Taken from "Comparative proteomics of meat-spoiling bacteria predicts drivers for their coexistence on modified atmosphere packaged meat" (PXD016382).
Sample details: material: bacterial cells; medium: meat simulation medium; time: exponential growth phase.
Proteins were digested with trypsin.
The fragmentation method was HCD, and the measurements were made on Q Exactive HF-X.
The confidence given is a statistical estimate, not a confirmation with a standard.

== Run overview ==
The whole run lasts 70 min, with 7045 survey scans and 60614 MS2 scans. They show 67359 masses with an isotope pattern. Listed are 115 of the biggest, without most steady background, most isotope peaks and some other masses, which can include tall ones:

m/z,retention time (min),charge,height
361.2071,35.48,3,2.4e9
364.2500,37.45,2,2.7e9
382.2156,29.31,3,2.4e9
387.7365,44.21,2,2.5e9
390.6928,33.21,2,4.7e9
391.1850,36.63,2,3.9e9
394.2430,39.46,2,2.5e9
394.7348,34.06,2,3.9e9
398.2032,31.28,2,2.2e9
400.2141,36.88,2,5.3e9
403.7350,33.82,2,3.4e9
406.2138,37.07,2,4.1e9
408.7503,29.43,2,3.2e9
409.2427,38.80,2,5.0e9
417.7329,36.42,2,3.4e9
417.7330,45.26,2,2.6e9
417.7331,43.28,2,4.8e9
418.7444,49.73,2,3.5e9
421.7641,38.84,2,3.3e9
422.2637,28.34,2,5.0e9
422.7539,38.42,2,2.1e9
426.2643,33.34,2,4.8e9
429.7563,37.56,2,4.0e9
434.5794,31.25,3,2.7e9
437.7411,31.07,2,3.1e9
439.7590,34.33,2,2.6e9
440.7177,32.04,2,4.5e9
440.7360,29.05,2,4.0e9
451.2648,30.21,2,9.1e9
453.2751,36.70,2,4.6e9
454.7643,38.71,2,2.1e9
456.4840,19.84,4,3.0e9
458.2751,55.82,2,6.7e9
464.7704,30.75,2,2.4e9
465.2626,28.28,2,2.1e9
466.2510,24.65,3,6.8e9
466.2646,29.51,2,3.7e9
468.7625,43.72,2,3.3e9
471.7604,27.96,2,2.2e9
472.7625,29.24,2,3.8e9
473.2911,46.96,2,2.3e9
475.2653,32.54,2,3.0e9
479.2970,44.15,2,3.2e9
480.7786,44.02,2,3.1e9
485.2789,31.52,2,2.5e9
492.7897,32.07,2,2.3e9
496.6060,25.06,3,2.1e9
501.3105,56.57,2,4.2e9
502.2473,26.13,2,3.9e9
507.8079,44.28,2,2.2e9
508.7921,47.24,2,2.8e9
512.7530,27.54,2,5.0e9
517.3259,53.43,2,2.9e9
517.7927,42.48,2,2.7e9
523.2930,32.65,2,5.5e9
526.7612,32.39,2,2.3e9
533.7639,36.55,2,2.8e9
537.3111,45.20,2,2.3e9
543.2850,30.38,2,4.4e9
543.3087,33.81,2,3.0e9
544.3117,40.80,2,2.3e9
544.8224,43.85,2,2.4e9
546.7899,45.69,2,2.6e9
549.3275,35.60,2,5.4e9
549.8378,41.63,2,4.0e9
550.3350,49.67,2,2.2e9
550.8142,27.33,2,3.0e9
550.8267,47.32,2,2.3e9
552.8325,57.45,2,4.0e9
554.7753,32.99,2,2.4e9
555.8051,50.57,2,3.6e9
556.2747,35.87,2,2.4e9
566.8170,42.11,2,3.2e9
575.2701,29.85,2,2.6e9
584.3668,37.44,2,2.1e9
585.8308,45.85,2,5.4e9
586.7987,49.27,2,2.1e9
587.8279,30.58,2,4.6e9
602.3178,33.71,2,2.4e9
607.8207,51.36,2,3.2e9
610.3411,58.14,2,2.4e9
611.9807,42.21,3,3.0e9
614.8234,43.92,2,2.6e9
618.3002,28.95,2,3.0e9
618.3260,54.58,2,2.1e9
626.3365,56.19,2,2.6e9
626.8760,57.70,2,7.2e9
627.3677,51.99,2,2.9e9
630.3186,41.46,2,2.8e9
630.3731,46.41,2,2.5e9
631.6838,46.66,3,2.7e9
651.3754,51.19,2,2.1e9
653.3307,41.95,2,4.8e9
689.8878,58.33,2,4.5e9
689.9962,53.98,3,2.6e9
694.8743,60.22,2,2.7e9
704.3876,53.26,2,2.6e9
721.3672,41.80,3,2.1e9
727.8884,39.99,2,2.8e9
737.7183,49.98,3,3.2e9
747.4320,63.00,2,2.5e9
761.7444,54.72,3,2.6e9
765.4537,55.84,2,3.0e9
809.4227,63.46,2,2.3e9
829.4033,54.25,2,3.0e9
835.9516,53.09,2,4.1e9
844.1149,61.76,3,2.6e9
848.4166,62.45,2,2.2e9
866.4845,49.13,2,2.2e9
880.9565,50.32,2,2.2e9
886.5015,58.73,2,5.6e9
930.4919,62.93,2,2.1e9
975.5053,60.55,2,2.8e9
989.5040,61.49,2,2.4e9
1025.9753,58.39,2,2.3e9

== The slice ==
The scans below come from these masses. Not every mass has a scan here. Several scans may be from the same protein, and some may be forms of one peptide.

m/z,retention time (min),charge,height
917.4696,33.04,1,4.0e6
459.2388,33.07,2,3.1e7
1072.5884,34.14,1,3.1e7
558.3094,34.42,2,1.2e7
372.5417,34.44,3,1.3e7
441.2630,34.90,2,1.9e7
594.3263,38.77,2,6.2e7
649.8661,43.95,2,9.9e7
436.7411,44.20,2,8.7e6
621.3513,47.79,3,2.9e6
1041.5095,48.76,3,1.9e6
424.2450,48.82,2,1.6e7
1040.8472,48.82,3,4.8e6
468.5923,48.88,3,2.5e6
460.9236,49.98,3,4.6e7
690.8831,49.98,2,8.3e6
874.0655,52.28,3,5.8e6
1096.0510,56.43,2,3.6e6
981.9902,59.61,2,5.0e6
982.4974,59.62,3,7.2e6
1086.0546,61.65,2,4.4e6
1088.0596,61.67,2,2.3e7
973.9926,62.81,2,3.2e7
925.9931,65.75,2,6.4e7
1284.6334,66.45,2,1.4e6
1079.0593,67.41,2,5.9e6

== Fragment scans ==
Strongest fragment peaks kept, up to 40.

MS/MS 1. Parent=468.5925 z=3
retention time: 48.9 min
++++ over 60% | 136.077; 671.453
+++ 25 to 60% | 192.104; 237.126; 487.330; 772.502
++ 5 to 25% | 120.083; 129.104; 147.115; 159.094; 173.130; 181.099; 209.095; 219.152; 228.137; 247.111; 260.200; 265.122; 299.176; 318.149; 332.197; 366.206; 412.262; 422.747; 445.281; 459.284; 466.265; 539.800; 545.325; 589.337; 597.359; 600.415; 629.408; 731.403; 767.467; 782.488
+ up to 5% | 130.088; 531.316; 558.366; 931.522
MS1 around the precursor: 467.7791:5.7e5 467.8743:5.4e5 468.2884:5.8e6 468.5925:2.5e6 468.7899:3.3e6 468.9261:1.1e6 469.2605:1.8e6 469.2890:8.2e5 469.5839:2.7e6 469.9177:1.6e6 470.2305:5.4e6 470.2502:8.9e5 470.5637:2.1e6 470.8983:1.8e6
Rank 1: EPVFSLWQNKR
Estimated confidence: 0.99
Alternative assignments: none found
From: lipoate--protein ligase (C122C_2003, A0A9Q3SV04)
Fragment annotation:
ion	m/z
F immonium	120.083
W immonium	159.094
b2-H2O	209.095
y5 2+	366.206
y6 2+	422.747
y7 2+	466.265
y8 2+	539.800
y4	545.325
y9 2+	589.337
y5	731.403
y7	931.522

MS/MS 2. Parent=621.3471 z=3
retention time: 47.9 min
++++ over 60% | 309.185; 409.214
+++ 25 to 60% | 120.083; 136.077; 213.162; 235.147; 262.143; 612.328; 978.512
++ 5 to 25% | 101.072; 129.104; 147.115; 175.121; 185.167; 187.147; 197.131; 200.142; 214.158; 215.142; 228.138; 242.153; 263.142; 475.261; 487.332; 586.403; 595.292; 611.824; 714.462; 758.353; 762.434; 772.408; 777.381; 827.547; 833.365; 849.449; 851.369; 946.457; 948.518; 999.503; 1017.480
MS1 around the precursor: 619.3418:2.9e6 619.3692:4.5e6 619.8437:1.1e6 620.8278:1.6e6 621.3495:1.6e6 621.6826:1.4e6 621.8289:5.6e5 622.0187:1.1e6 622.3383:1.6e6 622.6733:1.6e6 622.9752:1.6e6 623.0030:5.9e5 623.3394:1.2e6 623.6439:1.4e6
Rank 1: EQQQHAEIALQVVQIK
Estimated confidence: 0.90
Alternative assignments: none found
From: Phosphoenolpyruvate carboxylase (ppcA, A0A9Q3SVW7)
Fragment annotation:
ion	m/z
Q immonium	101.072
y1-H2O	129.104
y1	147.115
y4	487.332
y5	586.403
y6	714.462
y7	827.547
b7-H2O	833.365
b7	851.369
b8-H2O	946.457
b9-H2O	1017.480

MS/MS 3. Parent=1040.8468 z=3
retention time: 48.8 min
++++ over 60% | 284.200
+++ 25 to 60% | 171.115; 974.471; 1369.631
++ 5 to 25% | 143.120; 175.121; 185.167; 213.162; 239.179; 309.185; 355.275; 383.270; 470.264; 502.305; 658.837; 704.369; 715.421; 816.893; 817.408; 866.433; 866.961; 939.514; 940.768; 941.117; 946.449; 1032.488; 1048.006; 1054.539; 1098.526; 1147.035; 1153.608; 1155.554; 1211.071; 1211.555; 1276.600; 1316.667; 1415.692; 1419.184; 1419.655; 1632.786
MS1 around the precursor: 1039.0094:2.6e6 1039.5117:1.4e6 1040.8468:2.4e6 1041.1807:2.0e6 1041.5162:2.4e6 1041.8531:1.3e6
Rank 1: AVIVGENQNTFSEVNSDYVDSHNVEVVR
Estimated confidence: 0.99
Alternative assignments: none found
From: lipoate--protein ligase (C122C_2003, A0A9Q3SV04)
Fragment annotation:
ion	m/z
a2	143.120
b2	171.115
y1	175.121
internal-VI-CO	185.167
internal-VI	213.162
b3	284.200
a4	355.275
b4	383.270
y8 2+	470.264
y4	502.305
y11 2+	658.837
y6	715.421
y14 2+	816.893
y15 2+	866.433
y8	939.514
y25 3+	946.449
y17 2+	974.471
y18 2+	1048.006
y9	1054.539
y19 2+	1098.526
y20-NH3 2+	1147.035
y10	1153.608
y20 2+	1155.554
y21-NH3 2+	1211.071
y22 2+	1276.600
y11	1316.667
y24 2+	1369.631
y25 2+	1419.184
y14	1632.786

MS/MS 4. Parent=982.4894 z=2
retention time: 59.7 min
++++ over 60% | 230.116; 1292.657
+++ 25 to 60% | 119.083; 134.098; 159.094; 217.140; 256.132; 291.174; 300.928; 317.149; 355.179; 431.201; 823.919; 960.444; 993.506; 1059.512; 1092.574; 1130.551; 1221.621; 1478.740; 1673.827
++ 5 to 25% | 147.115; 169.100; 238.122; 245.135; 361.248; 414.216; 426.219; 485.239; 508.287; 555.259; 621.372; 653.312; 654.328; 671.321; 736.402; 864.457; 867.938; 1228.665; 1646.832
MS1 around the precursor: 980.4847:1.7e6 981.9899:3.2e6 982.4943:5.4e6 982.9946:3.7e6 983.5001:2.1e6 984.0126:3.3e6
Rank 1: TQSPAWAEVEQDIM(ox)TLK via the M+1 peak
Estimated confidence: 0.99
Alternative assignments: none found
From: Phosphoenolpyruvate carboxylase (ppcA, A0A9Q3SVW7)
Fragment annotation:
ion	m/z
y1	147.115
W immonium	159.094
internal-PA	169.100
b2	230.116
internal-SPA-H2O	238.122
internal-SPA	256.132
b3	317.149
internal-PAW	355.179
y3	361.248
internal-PAWA	426.219
b5	485.239
y4	508.287
y5	621.372
b6-H2O	653.312
internal-PAWAEV	654.328
b6	671.321
y6	736.402
y14 2+	823.919
y7	864.457
y8	993.506
y9	1092.574
y10	1221.621
y11-CH4SO	1228.665
y11	1292.657
y12	1478.740
y14	1646.832

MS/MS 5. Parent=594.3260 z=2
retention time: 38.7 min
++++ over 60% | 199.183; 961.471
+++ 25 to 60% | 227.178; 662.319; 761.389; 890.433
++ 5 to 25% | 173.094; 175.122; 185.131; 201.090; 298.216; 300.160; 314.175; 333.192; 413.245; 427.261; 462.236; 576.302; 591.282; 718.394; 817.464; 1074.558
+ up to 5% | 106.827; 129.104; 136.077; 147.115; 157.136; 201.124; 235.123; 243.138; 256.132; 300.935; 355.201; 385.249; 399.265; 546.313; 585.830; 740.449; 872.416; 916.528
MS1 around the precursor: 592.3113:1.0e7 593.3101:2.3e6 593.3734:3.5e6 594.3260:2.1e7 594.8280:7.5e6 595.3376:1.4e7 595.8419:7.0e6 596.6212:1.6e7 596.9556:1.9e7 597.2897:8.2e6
Rank 1: ILAEVAEESAR
Estimated confidence: 0.99
Alternative assignments: none found
From: Phosphoenolpyruvate carboxylase (ppcA, A0A9Q3SVW7)
Fragment annotation:
ion	m/z
internal-LA-CO	157.136
internal-AE-CO	173.094
y1	175.122
internal-LA	185.131
a2	199.183
internal-AE	201.090
b2	227.178
b3	298.216
internal-AEV	300.160
internal-LAE	314.175
y3	333.192
a4	399.265
internal-LAEV	413.245
b4	427.261
y4	462.236
y5	591.282
y6	662.319
y7	761.389
y8-H2O	872.416
y8	890.433
y9	961.471
y10	1074.558

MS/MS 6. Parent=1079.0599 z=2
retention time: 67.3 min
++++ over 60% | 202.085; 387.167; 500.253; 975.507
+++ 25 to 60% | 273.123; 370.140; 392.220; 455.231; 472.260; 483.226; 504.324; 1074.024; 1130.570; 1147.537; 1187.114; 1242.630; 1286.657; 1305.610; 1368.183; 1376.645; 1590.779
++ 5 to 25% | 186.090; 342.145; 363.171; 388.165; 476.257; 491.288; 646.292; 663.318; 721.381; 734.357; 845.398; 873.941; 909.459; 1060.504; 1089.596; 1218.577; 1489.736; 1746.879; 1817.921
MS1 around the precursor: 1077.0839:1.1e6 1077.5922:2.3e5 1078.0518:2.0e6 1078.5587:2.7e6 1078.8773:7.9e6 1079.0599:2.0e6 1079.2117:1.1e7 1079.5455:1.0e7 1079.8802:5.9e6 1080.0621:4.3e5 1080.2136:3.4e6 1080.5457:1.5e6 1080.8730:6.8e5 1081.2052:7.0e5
Rank 1: FYADTLDQLIPDMQPIFK via the M+2 peak
Estimated confidence: 0.55
Alternative assignments: something else (0.45)
From: Phosphoenolpyruvate carboxylase (ppcA, A0A9Q3SVW7), if the peptide is right
Fragment annotation:
ion	m/z
y4	504.324
y8	975.507

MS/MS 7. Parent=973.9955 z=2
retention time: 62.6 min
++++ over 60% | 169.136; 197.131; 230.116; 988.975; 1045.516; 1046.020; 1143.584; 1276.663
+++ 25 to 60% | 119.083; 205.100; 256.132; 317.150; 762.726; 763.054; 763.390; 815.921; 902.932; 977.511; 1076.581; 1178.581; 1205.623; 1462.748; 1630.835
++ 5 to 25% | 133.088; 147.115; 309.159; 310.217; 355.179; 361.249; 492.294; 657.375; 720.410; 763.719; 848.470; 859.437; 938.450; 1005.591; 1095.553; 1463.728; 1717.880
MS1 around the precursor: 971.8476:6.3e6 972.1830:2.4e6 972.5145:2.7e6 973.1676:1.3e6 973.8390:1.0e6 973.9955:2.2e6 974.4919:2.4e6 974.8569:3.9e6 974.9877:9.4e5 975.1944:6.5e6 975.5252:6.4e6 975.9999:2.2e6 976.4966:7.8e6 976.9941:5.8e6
Rank 1: TQSPAWAEVEQDIMTLK
Estimated confidence: 0.99
Alternative assignments: none found
From: Phosphoenolpyruvate carboxylase (ppcA, A0A9Q3SVW7)
Fragment annotation:
ion	m/z
y1	147.115
b2	230.116
internal-SPA	256.132
b3	317.150
internal-PAW	355.179
y3	361.249
y4	492.294
y6	720.410
y14 2+	815.921
y7	848.470
y15 2+	859.437
y8	977.511
y9	1076.581
y10	1205.623
y11	1276.663
y12	1462.748
y14	1630.835
y15	1717.880

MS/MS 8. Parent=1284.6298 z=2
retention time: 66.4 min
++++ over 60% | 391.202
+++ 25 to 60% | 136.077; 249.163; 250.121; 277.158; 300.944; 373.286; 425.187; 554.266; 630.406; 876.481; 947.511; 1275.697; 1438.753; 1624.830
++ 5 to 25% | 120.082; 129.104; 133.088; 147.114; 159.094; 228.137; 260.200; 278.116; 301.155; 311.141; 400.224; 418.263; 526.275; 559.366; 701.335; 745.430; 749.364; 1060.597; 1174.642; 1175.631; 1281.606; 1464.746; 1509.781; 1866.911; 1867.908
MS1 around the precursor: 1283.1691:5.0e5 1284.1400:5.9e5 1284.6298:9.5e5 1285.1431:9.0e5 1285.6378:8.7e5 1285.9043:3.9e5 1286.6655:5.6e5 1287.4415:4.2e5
Rank 1: YINYFN(deam)QDAYTNIAMDAWLLK
Estimated confidence: 0.55
Alternative assignments: YINYFNQ(deam)DAYTNIAMDAWLLK (0.15); YINYFNQDAYTNIAMDAWLLK via the M+1 peak (0.15)
A deamidated peptide is hard to tell from a heavier isotope of the unmodified one.
From: lipoate--protein ligase (C122C_2003, A0A9Q3SV04)
Fragment annotation for the leading candidate:
ion	m/z
F immonium	120.082
y1-H2O	129.104
Y immonium	136.077
y1	147.114
W immonium	159.094
internal-IN	228.137
a2	249.163
internal-NY-CO	250.121
y2	260.200
b2	277.158
internal-NY	278.116
internal-YF	311.141
y3	373.286
b3	391.202
internal-TNIA	400.224
internal-NYF	425.187
a4	526.275
b4	554.266
y4	559.366
y5	630.406
b5	701.335
y6	745.430
y7	876.481
y8	947.511
y9	1060.597
y10	1174.642
y11	1275.697
y12	1438.753
y13	1509.781
y14	1624.830
y16	1867.908

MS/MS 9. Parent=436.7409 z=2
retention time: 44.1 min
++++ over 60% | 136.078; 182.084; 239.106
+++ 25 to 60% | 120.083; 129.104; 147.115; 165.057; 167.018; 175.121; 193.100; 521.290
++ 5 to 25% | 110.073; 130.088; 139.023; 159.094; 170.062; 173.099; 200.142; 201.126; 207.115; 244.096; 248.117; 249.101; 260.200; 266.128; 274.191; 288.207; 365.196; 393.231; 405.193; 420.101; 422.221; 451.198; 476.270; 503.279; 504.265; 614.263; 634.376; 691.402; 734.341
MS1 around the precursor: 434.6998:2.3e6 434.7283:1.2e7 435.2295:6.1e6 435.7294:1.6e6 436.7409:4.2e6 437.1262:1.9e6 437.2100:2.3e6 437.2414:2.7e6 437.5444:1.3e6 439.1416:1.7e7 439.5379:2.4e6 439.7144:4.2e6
Rank 1: QHVGVLGY
Estimated confidence: 0.99
Alternative assignments: none found
From: Phosphoenolpyruvate carboxylase (ppcA, A0A9Q3SVW7)
Fragment annotation:
ion	m/z
H immonium	110.073
Y immonium	136.078
y1	182.084
y2	239.106
b2-H2O	248.117
b2-NH3	249.101
b2	266.128
b3	365.196
internal-HVGV	393.231
b4-NH3	405.193
b4	422.221
b5-H2O	503.279
b5-NH3	504.265
b5	521.290
b6	634.376
b7	691.402

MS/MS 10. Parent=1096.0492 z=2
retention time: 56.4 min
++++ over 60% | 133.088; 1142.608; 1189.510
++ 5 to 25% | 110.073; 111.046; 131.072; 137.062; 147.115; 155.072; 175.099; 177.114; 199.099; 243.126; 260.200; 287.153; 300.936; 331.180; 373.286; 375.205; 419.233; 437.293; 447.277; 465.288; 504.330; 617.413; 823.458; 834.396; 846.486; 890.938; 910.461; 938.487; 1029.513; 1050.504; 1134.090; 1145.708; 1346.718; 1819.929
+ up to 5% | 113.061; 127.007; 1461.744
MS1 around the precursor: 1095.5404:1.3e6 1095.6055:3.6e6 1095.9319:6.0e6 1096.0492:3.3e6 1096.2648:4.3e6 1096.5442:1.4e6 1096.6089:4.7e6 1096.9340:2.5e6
Rank 1: VFLAGSDSALTAGFM(ox)SSITGN(deam)K
Estimated confidence: 0.25
Alternative assignments: VFLAGSDSALTAGFM(ox)SSITGNK via the M+1 peak (0.20); something else (0.55)
A deamidated peptide is hard to tell from a heavier isotope of the unmodified one.
From: Phosphoenolpyruvate carboxylase (ppcA, A0A9Q3SVW7), if the peptide is right
Fragment annotation for the leading candidate:
ion	m/z
y1	147.115

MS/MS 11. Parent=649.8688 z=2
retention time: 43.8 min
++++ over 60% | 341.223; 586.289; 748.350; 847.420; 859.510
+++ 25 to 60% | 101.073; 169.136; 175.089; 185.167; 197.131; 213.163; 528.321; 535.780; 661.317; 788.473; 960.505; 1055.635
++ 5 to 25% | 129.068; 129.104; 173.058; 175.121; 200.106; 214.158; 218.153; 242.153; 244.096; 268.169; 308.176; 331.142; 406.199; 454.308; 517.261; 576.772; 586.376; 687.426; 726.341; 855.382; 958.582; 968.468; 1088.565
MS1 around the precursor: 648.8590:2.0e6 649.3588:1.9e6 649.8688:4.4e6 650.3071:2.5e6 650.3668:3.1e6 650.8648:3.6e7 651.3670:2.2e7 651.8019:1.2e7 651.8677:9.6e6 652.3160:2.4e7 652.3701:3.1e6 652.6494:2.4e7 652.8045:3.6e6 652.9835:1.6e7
Rank 1: DGAPVATTALINR
Estimated confidence: 0.99
Alternative assignments: none found
From: Phosphoenolpyruvate carboxylase (ppcA, A0A9Q3SVW7)
Fragment annotation:
ion	m/z
b2	173.058
y1	175.121
b3	244.096
internal-APV	268.169
internal-LIN	341.223
y10 2+	528.321
y5	586.376
y6	687.426
y7	788.473
y8	859.510
y9	958.582
y10	1055.635

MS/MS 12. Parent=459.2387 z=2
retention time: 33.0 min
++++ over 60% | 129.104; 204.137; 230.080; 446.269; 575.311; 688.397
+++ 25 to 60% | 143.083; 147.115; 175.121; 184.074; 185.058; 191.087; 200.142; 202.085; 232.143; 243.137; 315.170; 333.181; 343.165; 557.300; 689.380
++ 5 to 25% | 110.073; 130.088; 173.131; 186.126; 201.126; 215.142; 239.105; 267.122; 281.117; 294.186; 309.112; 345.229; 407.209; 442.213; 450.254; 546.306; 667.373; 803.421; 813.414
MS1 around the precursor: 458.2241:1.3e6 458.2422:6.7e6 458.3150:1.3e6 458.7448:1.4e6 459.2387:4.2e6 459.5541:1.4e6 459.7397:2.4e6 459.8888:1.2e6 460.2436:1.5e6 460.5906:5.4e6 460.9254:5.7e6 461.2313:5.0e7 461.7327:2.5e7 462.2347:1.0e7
Rank 1: NDLEIEGK
Estimated confidence: 0.99
Alternative assignments: none found
From: lipoate--protein ligase (C122C_2003, A0A9Q3SV04)
Fragment annotation:
ion	m/z
y1-H2O	129.104
y1-NH3	130.088
y1	147.115
y2-H2O	186.126
a2	202.085
y2	204.137
internal-LE-CO	215.142
b2	230.080
internal-LE	243.137
a3	315.170
y3	333.181
b3	343.165
y4	446.269
y5-H2O	557.300
y5	575.311
y6	688.397
y7	803.421

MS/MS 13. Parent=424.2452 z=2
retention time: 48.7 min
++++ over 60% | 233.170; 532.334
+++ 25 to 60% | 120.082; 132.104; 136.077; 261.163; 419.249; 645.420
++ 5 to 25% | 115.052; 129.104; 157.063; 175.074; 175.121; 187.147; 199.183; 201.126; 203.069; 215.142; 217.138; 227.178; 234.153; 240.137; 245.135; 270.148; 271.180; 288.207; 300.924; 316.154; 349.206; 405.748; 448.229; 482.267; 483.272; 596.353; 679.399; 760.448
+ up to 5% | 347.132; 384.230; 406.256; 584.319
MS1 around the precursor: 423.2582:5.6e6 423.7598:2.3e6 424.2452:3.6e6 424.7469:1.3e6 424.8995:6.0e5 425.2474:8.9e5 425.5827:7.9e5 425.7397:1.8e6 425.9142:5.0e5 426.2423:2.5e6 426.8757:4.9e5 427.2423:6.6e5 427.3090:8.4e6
Rank 1: SDILMLR
Estimated confidence: 0.99
Alternative assignments: none found
From: lipoate--protein ligase (C122C_2003, A0A9Q3SV04)
Fragment annotation:
ion	m/z
a2	175.074
y1	175.121
internal-IL-CO	199.183
b2	203.069
internal-LM-CO	217.138
internal-IL	227.178
internal-LM	245.135
y2-NH3	271.180
y2	288.207
b3	316.154
y3	419.249
y4	532.334
y5	645.420
y6	760.448

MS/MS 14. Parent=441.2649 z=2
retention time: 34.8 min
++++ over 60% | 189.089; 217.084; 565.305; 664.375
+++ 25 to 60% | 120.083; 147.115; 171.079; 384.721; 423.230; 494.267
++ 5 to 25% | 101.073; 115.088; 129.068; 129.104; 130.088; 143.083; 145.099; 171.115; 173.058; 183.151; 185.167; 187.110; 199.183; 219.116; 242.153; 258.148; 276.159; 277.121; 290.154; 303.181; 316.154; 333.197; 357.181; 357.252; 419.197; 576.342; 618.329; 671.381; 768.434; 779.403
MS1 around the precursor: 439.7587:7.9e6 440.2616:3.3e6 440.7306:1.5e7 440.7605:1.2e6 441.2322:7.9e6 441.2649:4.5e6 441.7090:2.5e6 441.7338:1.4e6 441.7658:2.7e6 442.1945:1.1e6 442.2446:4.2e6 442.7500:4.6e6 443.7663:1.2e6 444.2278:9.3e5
Rank 1: LPNAEPLK
Estimated confidence: 0.98
Alternative assignments: none found
From: Phosphoenolpyruvate carboxylase (ppcA, A0A9Q3SVW7)
Fragment annotation:
ion	m/z
y1-H2O	129.104
y1-NH3	130.088
y1	147.115
a2	183.151
y3	357.252
y7 2+	384.721
y6	671.381
y7	768.434
Looks chimeric with: TDVAAFEK (2+, m/z 440.73): b2 217.084, y2 276.159, b3 316.154, y3 423.230, y4 494.267, y5 565.305, y6 664.375, y7 779.403

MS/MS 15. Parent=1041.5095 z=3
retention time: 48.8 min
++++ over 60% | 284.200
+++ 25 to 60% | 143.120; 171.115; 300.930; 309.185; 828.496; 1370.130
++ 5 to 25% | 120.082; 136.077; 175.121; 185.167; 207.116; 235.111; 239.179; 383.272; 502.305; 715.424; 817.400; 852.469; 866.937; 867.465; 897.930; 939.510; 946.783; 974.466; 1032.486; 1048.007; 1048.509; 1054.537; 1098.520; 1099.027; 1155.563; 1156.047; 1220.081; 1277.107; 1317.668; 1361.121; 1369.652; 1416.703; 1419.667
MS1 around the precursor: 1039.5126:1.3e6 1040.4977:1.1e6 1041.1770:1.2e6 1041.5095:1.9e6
Rank 1: AVIVGENQN(deam)TFSEVNSDYVDSHNVEVVR via the M+1 peak
Estimated confidence: 0.70
Alternative assignments: AVIVGENQ(deam)NTFSEVNSDYVDSHNVEVVR via the M+1 peak (0.10); AVIVGEN(deam)QNTFSEVNSDYVDSHNVEVVR via the M+1 peak (0.05)
From: lipoate--protein ligase (C122C_2003, A0A9Q3SV04)
Fragment annotation for the leading candidate:
ion	m/z
F immonium	120.082
Y immonium	136.077
a2	143.120
b2	171.115
y1	175.121
internal-FS-CO	207.116
internal-FS	235.111
b3	284.200
b4	383.272
y4	502.305
y6	715.424
y7	852.469
y8	939.510
y25 3+	946.783
y17 2+	974.466
y18 2+	1048.007
y18 2+ 13C	1048.509
y9	1054.537
y19 2+	1098.520
y19 2+ 13C	1099.027
y20 2+	1156.047
y21 2+	1220.081
y22 2+	1277.107
y24-H2O 2+	1361.121
y24 2+	1370.130
y25 2+	1419.667

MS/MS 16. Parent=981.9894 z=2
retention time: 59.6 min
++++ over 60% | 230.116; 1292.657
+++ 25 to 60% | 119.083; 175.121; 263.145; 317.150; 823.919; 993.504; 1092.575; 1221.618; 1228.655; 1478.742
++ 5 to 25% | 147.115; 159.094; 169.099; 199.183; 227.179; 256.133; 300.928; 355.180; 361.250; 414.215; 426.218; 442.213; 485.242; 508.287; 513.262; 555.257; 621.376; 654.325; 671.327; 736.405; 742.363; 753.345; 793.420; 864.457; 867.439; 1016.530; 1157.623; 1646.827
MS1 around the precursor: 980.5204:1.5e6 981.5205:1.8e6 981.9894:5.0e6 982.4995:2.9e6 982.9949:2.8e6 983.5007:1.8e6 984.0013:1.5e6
Compared with scan 7, the neutral mass is about 15.99 Da heavier. The peaks in common include that scan's b2, b3, y1 and y3. Moved by the same mass: that scan's y4 to 508.287, y6 to 736.405, y7 to 864.457, y8 to 993.504, y9 to 1092.575.
Rank 1: TQSPAWAEVEQDIM(ox)TLK
Estimated confidence: 0.99
Alternative assignments: none found
From: Phosphoenolpyruvate carboxylase (ppcA, A0A9Q3SVW7)
Fragment annotation:
ion	m/z
y1	147.115
W immonium	159.094
internal-PA	169.099
b2	230.116
internal-SPA	256.133
b3	317.150
internal-PAW	355.180
y3	361.250
internal-PAWA	426.218
internal-SPAW	442.213
b5	485.242
y4	508.287
y5	621.376
b6	671.327
y6	736.405
b7	742.363
y14 2+	823.919
y7	864.457
y15 2+	867.439
y8	993.504
y9	1092.575
y10-CH4SO	1157.623
y10	1221.618
y11-CH4SO	1228.655
y11	1292.657
y12	1478.742
y14	1646.827

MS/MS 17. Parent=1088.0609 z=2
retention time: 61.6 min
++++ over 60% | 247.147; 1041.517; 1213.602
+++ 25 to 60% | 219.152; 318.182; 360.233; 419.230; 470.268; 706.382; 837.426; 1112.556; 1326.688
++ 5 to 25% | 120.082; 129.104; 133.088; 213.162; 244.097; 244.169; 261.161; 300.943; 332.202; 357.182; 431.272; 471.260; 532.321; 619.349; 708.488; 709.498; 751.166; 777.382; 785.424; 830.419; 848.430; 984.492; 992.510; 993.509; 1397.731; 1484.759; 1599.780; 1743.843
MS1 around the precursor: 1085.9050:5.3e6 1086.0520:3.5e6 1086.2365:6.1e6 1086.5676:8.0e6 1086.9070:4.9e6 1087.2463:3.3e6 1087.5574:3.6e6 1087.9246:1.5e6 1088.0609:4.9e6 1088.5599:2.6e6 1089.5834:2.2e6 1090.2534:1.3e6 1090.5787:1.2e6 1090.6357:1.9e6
Rank 1: VFLAGSDSALTAGFMSSITGNK via the M+1 peak
Estimated confidence: 0.99
Alternative assignments: none found
From: Phosphoenolpyruvate carboxylase (ppcA, A0A9Q3SVW7)
Fragment annotation:
ion	m/z
F immonium	120.082
y1-H2O	129.104
a2	219.152
b2	247.147
y2	261.161
y3	318.182
internal-FLA	332.202
b3	360.233
y4	419.230
b4	431.272
y5	532.321
y6	619.349
y7	706.382
b8	777.382
b9-H2O	830.419
y8	837.426
b9	848.430
y9	984.492
y10	1041.517
y11	1112.556
y12	1213.602
y13	1326.688
y14	1397.731
y15	1484.759
y16	1599.780
y18	1743.843

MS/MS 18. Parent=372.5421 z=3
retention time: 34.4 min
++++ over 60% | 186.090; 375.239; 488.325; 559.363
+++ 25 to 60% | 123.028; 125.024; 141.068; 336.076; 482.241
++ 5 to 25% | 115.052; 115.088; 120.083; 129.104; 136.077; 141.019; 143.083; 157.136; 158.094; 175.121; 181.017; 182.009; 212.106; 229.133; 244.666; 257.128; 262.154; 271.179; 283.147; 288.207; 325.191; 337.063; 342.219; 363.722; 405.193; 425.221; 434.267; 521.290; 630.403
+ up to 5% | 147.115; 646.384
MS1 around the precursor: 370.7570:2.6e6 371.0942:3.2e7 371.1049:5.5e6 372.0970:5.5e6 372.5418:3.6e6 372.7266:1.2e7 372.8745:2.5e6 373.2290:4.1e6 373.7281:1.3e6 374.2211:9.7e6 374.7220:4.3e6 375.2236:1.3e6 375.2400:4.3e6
Against scan 9, the neutral mass is about 243.14 Da heavier. Shared peaks include that scan's b5. Shifted by that mass: that scan's y1 to 425.221 (y3 here), y2 to 482.241 (y4 here).
Rank 1: QHVGVLGYSR
Estimated confidence: 0.90
Alternative assignments: none found
From: Phosphoenolpyruvate carboxylase (ppcA, A0A9Q3SVW7)
Fragment annotation:
ion	m/z
Y immonium	136.077
y1-NH3	158.094
y1	175.121
y2	262.154
b4-NH3	405.193
y3	425.221
y4	482.241
b5	521.290

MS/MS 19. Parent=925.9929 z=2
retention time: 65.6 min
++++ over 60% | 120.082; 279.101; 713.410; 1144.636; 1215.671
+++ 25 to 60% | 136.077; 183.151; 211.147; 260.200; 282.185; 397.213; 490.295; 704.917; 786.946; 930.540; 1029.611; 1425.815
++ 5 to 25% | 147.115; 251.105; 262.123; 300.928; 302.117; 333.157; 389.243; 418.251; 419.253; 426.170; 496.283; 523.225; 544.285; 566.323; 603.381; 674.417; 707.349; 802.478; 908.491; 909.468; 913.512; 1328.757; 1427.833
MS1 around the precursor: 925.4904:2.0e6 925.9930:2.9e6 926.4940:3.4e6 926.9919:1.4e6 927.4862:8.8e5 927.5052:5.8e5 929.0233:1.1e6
Rank 1: YDFPLADVQQAITELK
Estimated confidence: 0.99
Alternative assignments: none found
From: Phosphoenolpyruvate carboxylase (ppcA, A0A9Q3SVW7)
Fragment annotation:
ion	m/z
F immonium	120.082
Y immonium	136.077
y1	147.115
internal-PL-CO	183.151
internal-PL	211.147
a2	251.105
y2	260.200
b2	279.101
internal-PLA	282.185
y3	389.243
internal-PLAD	397.213
b3	426.170
y4	490.295
internal-PLADV	496.283
b4	523.225
y5	603.381
y6	674.417
b6	707.349
y13 2+	713.410
y14 2+	786.946
y7	802.478
y8-NH3	913.512
y8	930.540
y9	1029.611
y10	1144.636
y11	1215.671
y12	1328.757
y13	1425.815

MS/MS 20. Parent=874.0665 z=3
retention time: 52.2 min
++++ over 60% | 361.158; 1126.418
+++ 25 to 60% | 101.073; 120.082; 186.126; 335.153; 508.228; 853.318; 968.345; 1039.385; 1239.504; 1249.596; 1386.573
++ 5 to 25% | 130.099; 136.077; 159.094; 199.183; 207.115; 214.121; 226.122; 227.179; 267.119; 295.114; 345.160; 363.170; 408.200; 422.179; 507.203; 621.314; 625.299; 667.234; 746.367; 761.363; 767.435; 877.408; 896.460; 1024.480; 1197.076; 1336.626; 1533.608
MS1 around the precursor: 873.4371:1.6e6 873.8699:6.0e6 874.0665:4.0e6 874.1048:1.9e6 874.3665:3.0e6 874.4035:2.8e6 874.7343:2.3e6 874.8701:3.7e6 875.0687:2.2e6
Rank 1: FSQWSWNYGQSPQFMYNNHAK
Estimated confidence: 0.90
Alternative assignments: none found
From: lipoate--protein ligase (C122C_2003, A0A9Q3SV04)
Fragment annotation:
ion	m/z
Q immonium	101.073
F immonium	120.082
Y immonium	136.077
W immonium	159.094
a2	207.115
b3-H2O	345.160
b3	363.170
y10 2+	625.299
y6	746.367
y13 2+	761.363
y7	877.408
y8	1024.480
y10	1249.596
y11	1336.626

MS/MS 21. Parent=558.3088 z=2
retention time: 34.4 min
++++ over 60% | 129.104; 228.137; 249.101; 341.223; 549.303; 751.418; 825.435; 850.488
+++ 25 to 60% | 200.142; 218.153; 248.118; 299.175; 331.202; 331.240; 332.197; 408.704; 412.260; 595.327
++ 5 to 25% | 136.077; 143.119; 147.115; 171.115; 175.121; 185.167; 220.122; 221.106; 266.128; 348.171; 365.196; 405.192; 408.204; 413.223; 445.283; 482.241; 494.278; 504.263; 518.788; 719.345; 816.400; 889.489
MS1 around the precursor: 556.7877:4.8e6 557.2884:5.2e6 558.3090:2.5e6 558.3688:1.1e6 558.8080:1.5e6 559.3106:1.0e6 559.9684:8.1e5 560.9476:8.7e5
Relative to scan 9, the neutral mass is about 243.14 Da heavier. Recurring here: scan 9's b2 and b3. Moved by the same mass: scan 9's y2 to 482.241 (y4 here).
Rank 1: QHVGVLGYSR
Estimated confidence: 0.99
Alternative assignments: none found
From: Phosphoenolpyruvate carboxylase (ppcA, A0A9Q3SVW7)
Fragment annotation:
ion	m/z
Y immonium	136.077
internal-LG-CO	143.119
internal-LG	171.115
y1	175.121
b2-H2O	248.118
b2-NH3	249.101
b2	266.128
b3-NH3	348.171
b3	365.196
b4-NH3	405.192
y4	482.241
y9 2+	494.278
b5-NH3	504.263
p-H2O 2+	549.303
y5	595.327
y7	751.418
y8	850.488

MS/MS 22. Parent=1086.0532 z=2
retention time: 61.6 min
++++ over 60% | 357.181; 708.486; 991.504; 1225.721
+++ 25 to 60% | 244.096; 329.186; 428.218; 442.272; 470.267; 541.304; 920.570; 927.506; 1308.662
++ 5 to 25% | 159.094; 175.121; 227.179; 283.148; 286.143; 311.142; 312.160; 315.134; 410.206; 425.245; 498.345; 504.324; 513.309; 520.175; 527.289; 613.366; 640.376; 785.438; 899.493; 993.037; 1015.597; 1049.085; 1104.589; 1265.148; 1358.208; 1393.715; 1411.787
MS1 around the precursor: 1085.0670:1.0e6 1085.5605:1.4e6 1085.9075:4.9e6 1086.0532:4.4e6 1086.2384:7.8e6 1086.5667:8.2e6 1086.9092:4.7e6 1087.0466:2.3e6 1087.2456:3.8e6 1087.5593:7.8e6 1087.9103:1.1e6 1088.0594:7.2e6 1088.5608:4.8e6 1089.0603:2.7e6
Rank 1: FYADTLDQLIPDM(ox)QPIFK
Estimated confidence: 0.60
Alternative assignments: something else (0.40)
From: Phosphoenolpyruvate carboxylase (ppcA, A0A9Q3SVW7), if the peptide is right
Fragment annotation:
ion	m/z
a2	283.148
b2	311.142
y4	504.324
y8	991.504
y9	1104.589

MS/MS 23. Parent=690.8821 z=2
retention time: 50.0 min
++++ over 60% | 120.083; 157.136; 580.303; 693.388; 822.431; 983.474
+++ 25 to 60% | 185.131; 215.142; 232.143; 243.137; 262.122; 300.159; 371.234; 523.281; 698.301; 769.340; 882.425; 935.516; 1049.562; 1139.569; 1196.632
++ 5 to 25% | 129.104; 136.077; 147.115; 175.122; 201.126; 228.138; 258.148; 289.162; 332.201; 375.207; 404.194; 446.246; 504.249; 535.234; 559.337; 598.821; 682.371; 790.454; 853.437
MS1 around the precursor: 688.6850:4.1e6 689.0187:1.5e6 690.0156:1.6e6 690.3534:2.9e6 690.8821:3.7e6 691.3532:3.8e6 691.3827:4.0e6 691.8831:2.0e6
Rank 1: AIFNLEIGPHNR
Estimated confidence: 0.99
Alternative assignments: none found
From: Phosphoenolpyruvate carboxylase (ppcA, A0A9Q3SVW7)
Fragment annotation:
ion	m/z
F immonium	120.083
a2	157.136
y1	175.122
b2	185.131
internal-LE-CO	215.142
internal-NL	228.138
internal-LE	243.137
internal-FN	262.122
y2	289.162
internal-EIG	300.159
b3	332.201
internal-IFN	375.207
b4	446.246
internal-FNLE	504.249
y4	523.281
y5	580.303
y10 2+	598.821
p-NH3 2+	682.371
y6	693.388
y7	822.431
y8	935.516
y9	1049.562
y10	1196.632

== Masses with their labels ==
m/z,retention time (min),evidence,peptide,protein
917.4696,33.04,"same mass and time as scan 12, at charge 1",NDLEIEGK,lipoate--protein ligase (A0A9Q3SV04)
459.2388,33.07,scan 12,NDLEIEGK,lipoate--protein ligase (A0A9Q3SV04)
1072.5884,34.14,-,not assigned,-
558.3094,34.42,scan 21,QHVGVLGYSR,ppcA
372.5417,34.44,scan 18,QHVGVLGYSR,ppcA
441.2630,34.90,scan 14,LPNAEPLK,ppcA
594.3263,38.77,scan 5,ILAEVAEESAR,ppcA
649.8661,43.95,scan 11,DGAPVATTALINR,ppcA
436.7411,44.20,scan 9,QHVGVLGY,ppcA
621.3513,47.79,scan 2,EQQQHAEIALQVVQIK,ppcA
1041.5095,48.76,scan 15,AVIVGENQN(deam)TFSEVNSDYVDSHNVEVVR via the M+1 peak (uncertain),lipoate--protein ligase (A0A9Q3SV04)
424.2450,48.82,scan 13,SDILMLR,lipoate--protein ligase (A0A9Q3SV04)
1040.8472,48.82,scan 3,AVIVGENQNTFSEVNSDYVDSHNVEVVR,lipoate--protein ligase (A0A9Q3SV04)
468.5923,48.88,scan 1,EPVFSLWQNKR,lipoate--protein ligase (A0A9Q3SV04)
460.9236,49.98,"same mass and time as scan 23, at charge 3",AIFNLEIGPHNR,ppcA
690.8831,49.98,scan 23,AIFNLEIGPHNR,ppcA
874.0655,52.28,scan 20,FSQWSWNYGQSPQFMYNNHAK,lipoate--protein ligase (A0A9Q3SV04)
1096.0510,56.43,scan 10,VFLAGSDSALTAGFM(ox)SSITGN(deam)K (only a guess),"ppcA, if the peptide is right"
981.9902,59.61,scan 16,TQSPAWAEVEQDIM(ox)TLK,ppcA
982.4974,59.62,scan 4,TQSPAWAEVEQDIM(ox)TLK via the M+1 peak,ppcA
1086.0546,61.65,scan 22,FYADTLDQLIPDM(ox)QPIFK (uncertain),"ppcA, if the peptide is right"
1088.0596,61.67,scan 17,VFLAGSDSALTAGFMSSITGNK via the M+1 peak,ppcA
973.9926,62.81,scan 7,TQSPAWAEVEQDIMTLK,ppcA
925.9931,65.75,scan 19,YDFPLADVQQAITELK,ppcA
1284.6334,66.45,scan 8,YINYFN(deam)QDAYTNIAMDAWLLK (uncertain),lipoate--protein ligase (A0A9Q3SV04)
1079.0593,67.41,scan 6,FYADTLDQLIPDMQPIFK via the M+2 peak (uncertain),"ppcA, if the peptide is right"

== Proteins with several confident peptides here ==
- Scans 1, 3, 8, 12, 13, 15 and 20: 6 peptides of lipoate--protein ligase (C122C_2003, A0A9Q3SV04). These scans cover residues 3-23, 29-67, 122-129, 222-228 and 232-252 of its 336 residues.
- Scans 2, 4, 5, 7, 9, 11, 14, 16, 17, 18, 19, 21 and 23: 10 peptides of Phosphoenolpyruvate carboxylase (ppcA, A0A9Q3SVW7). These scans cover residues 208-229, 287-302, 305-312, 320-330, 358-367 and 439-496 of its 505 residues. Scans 6, 10 and 22 may belong here too.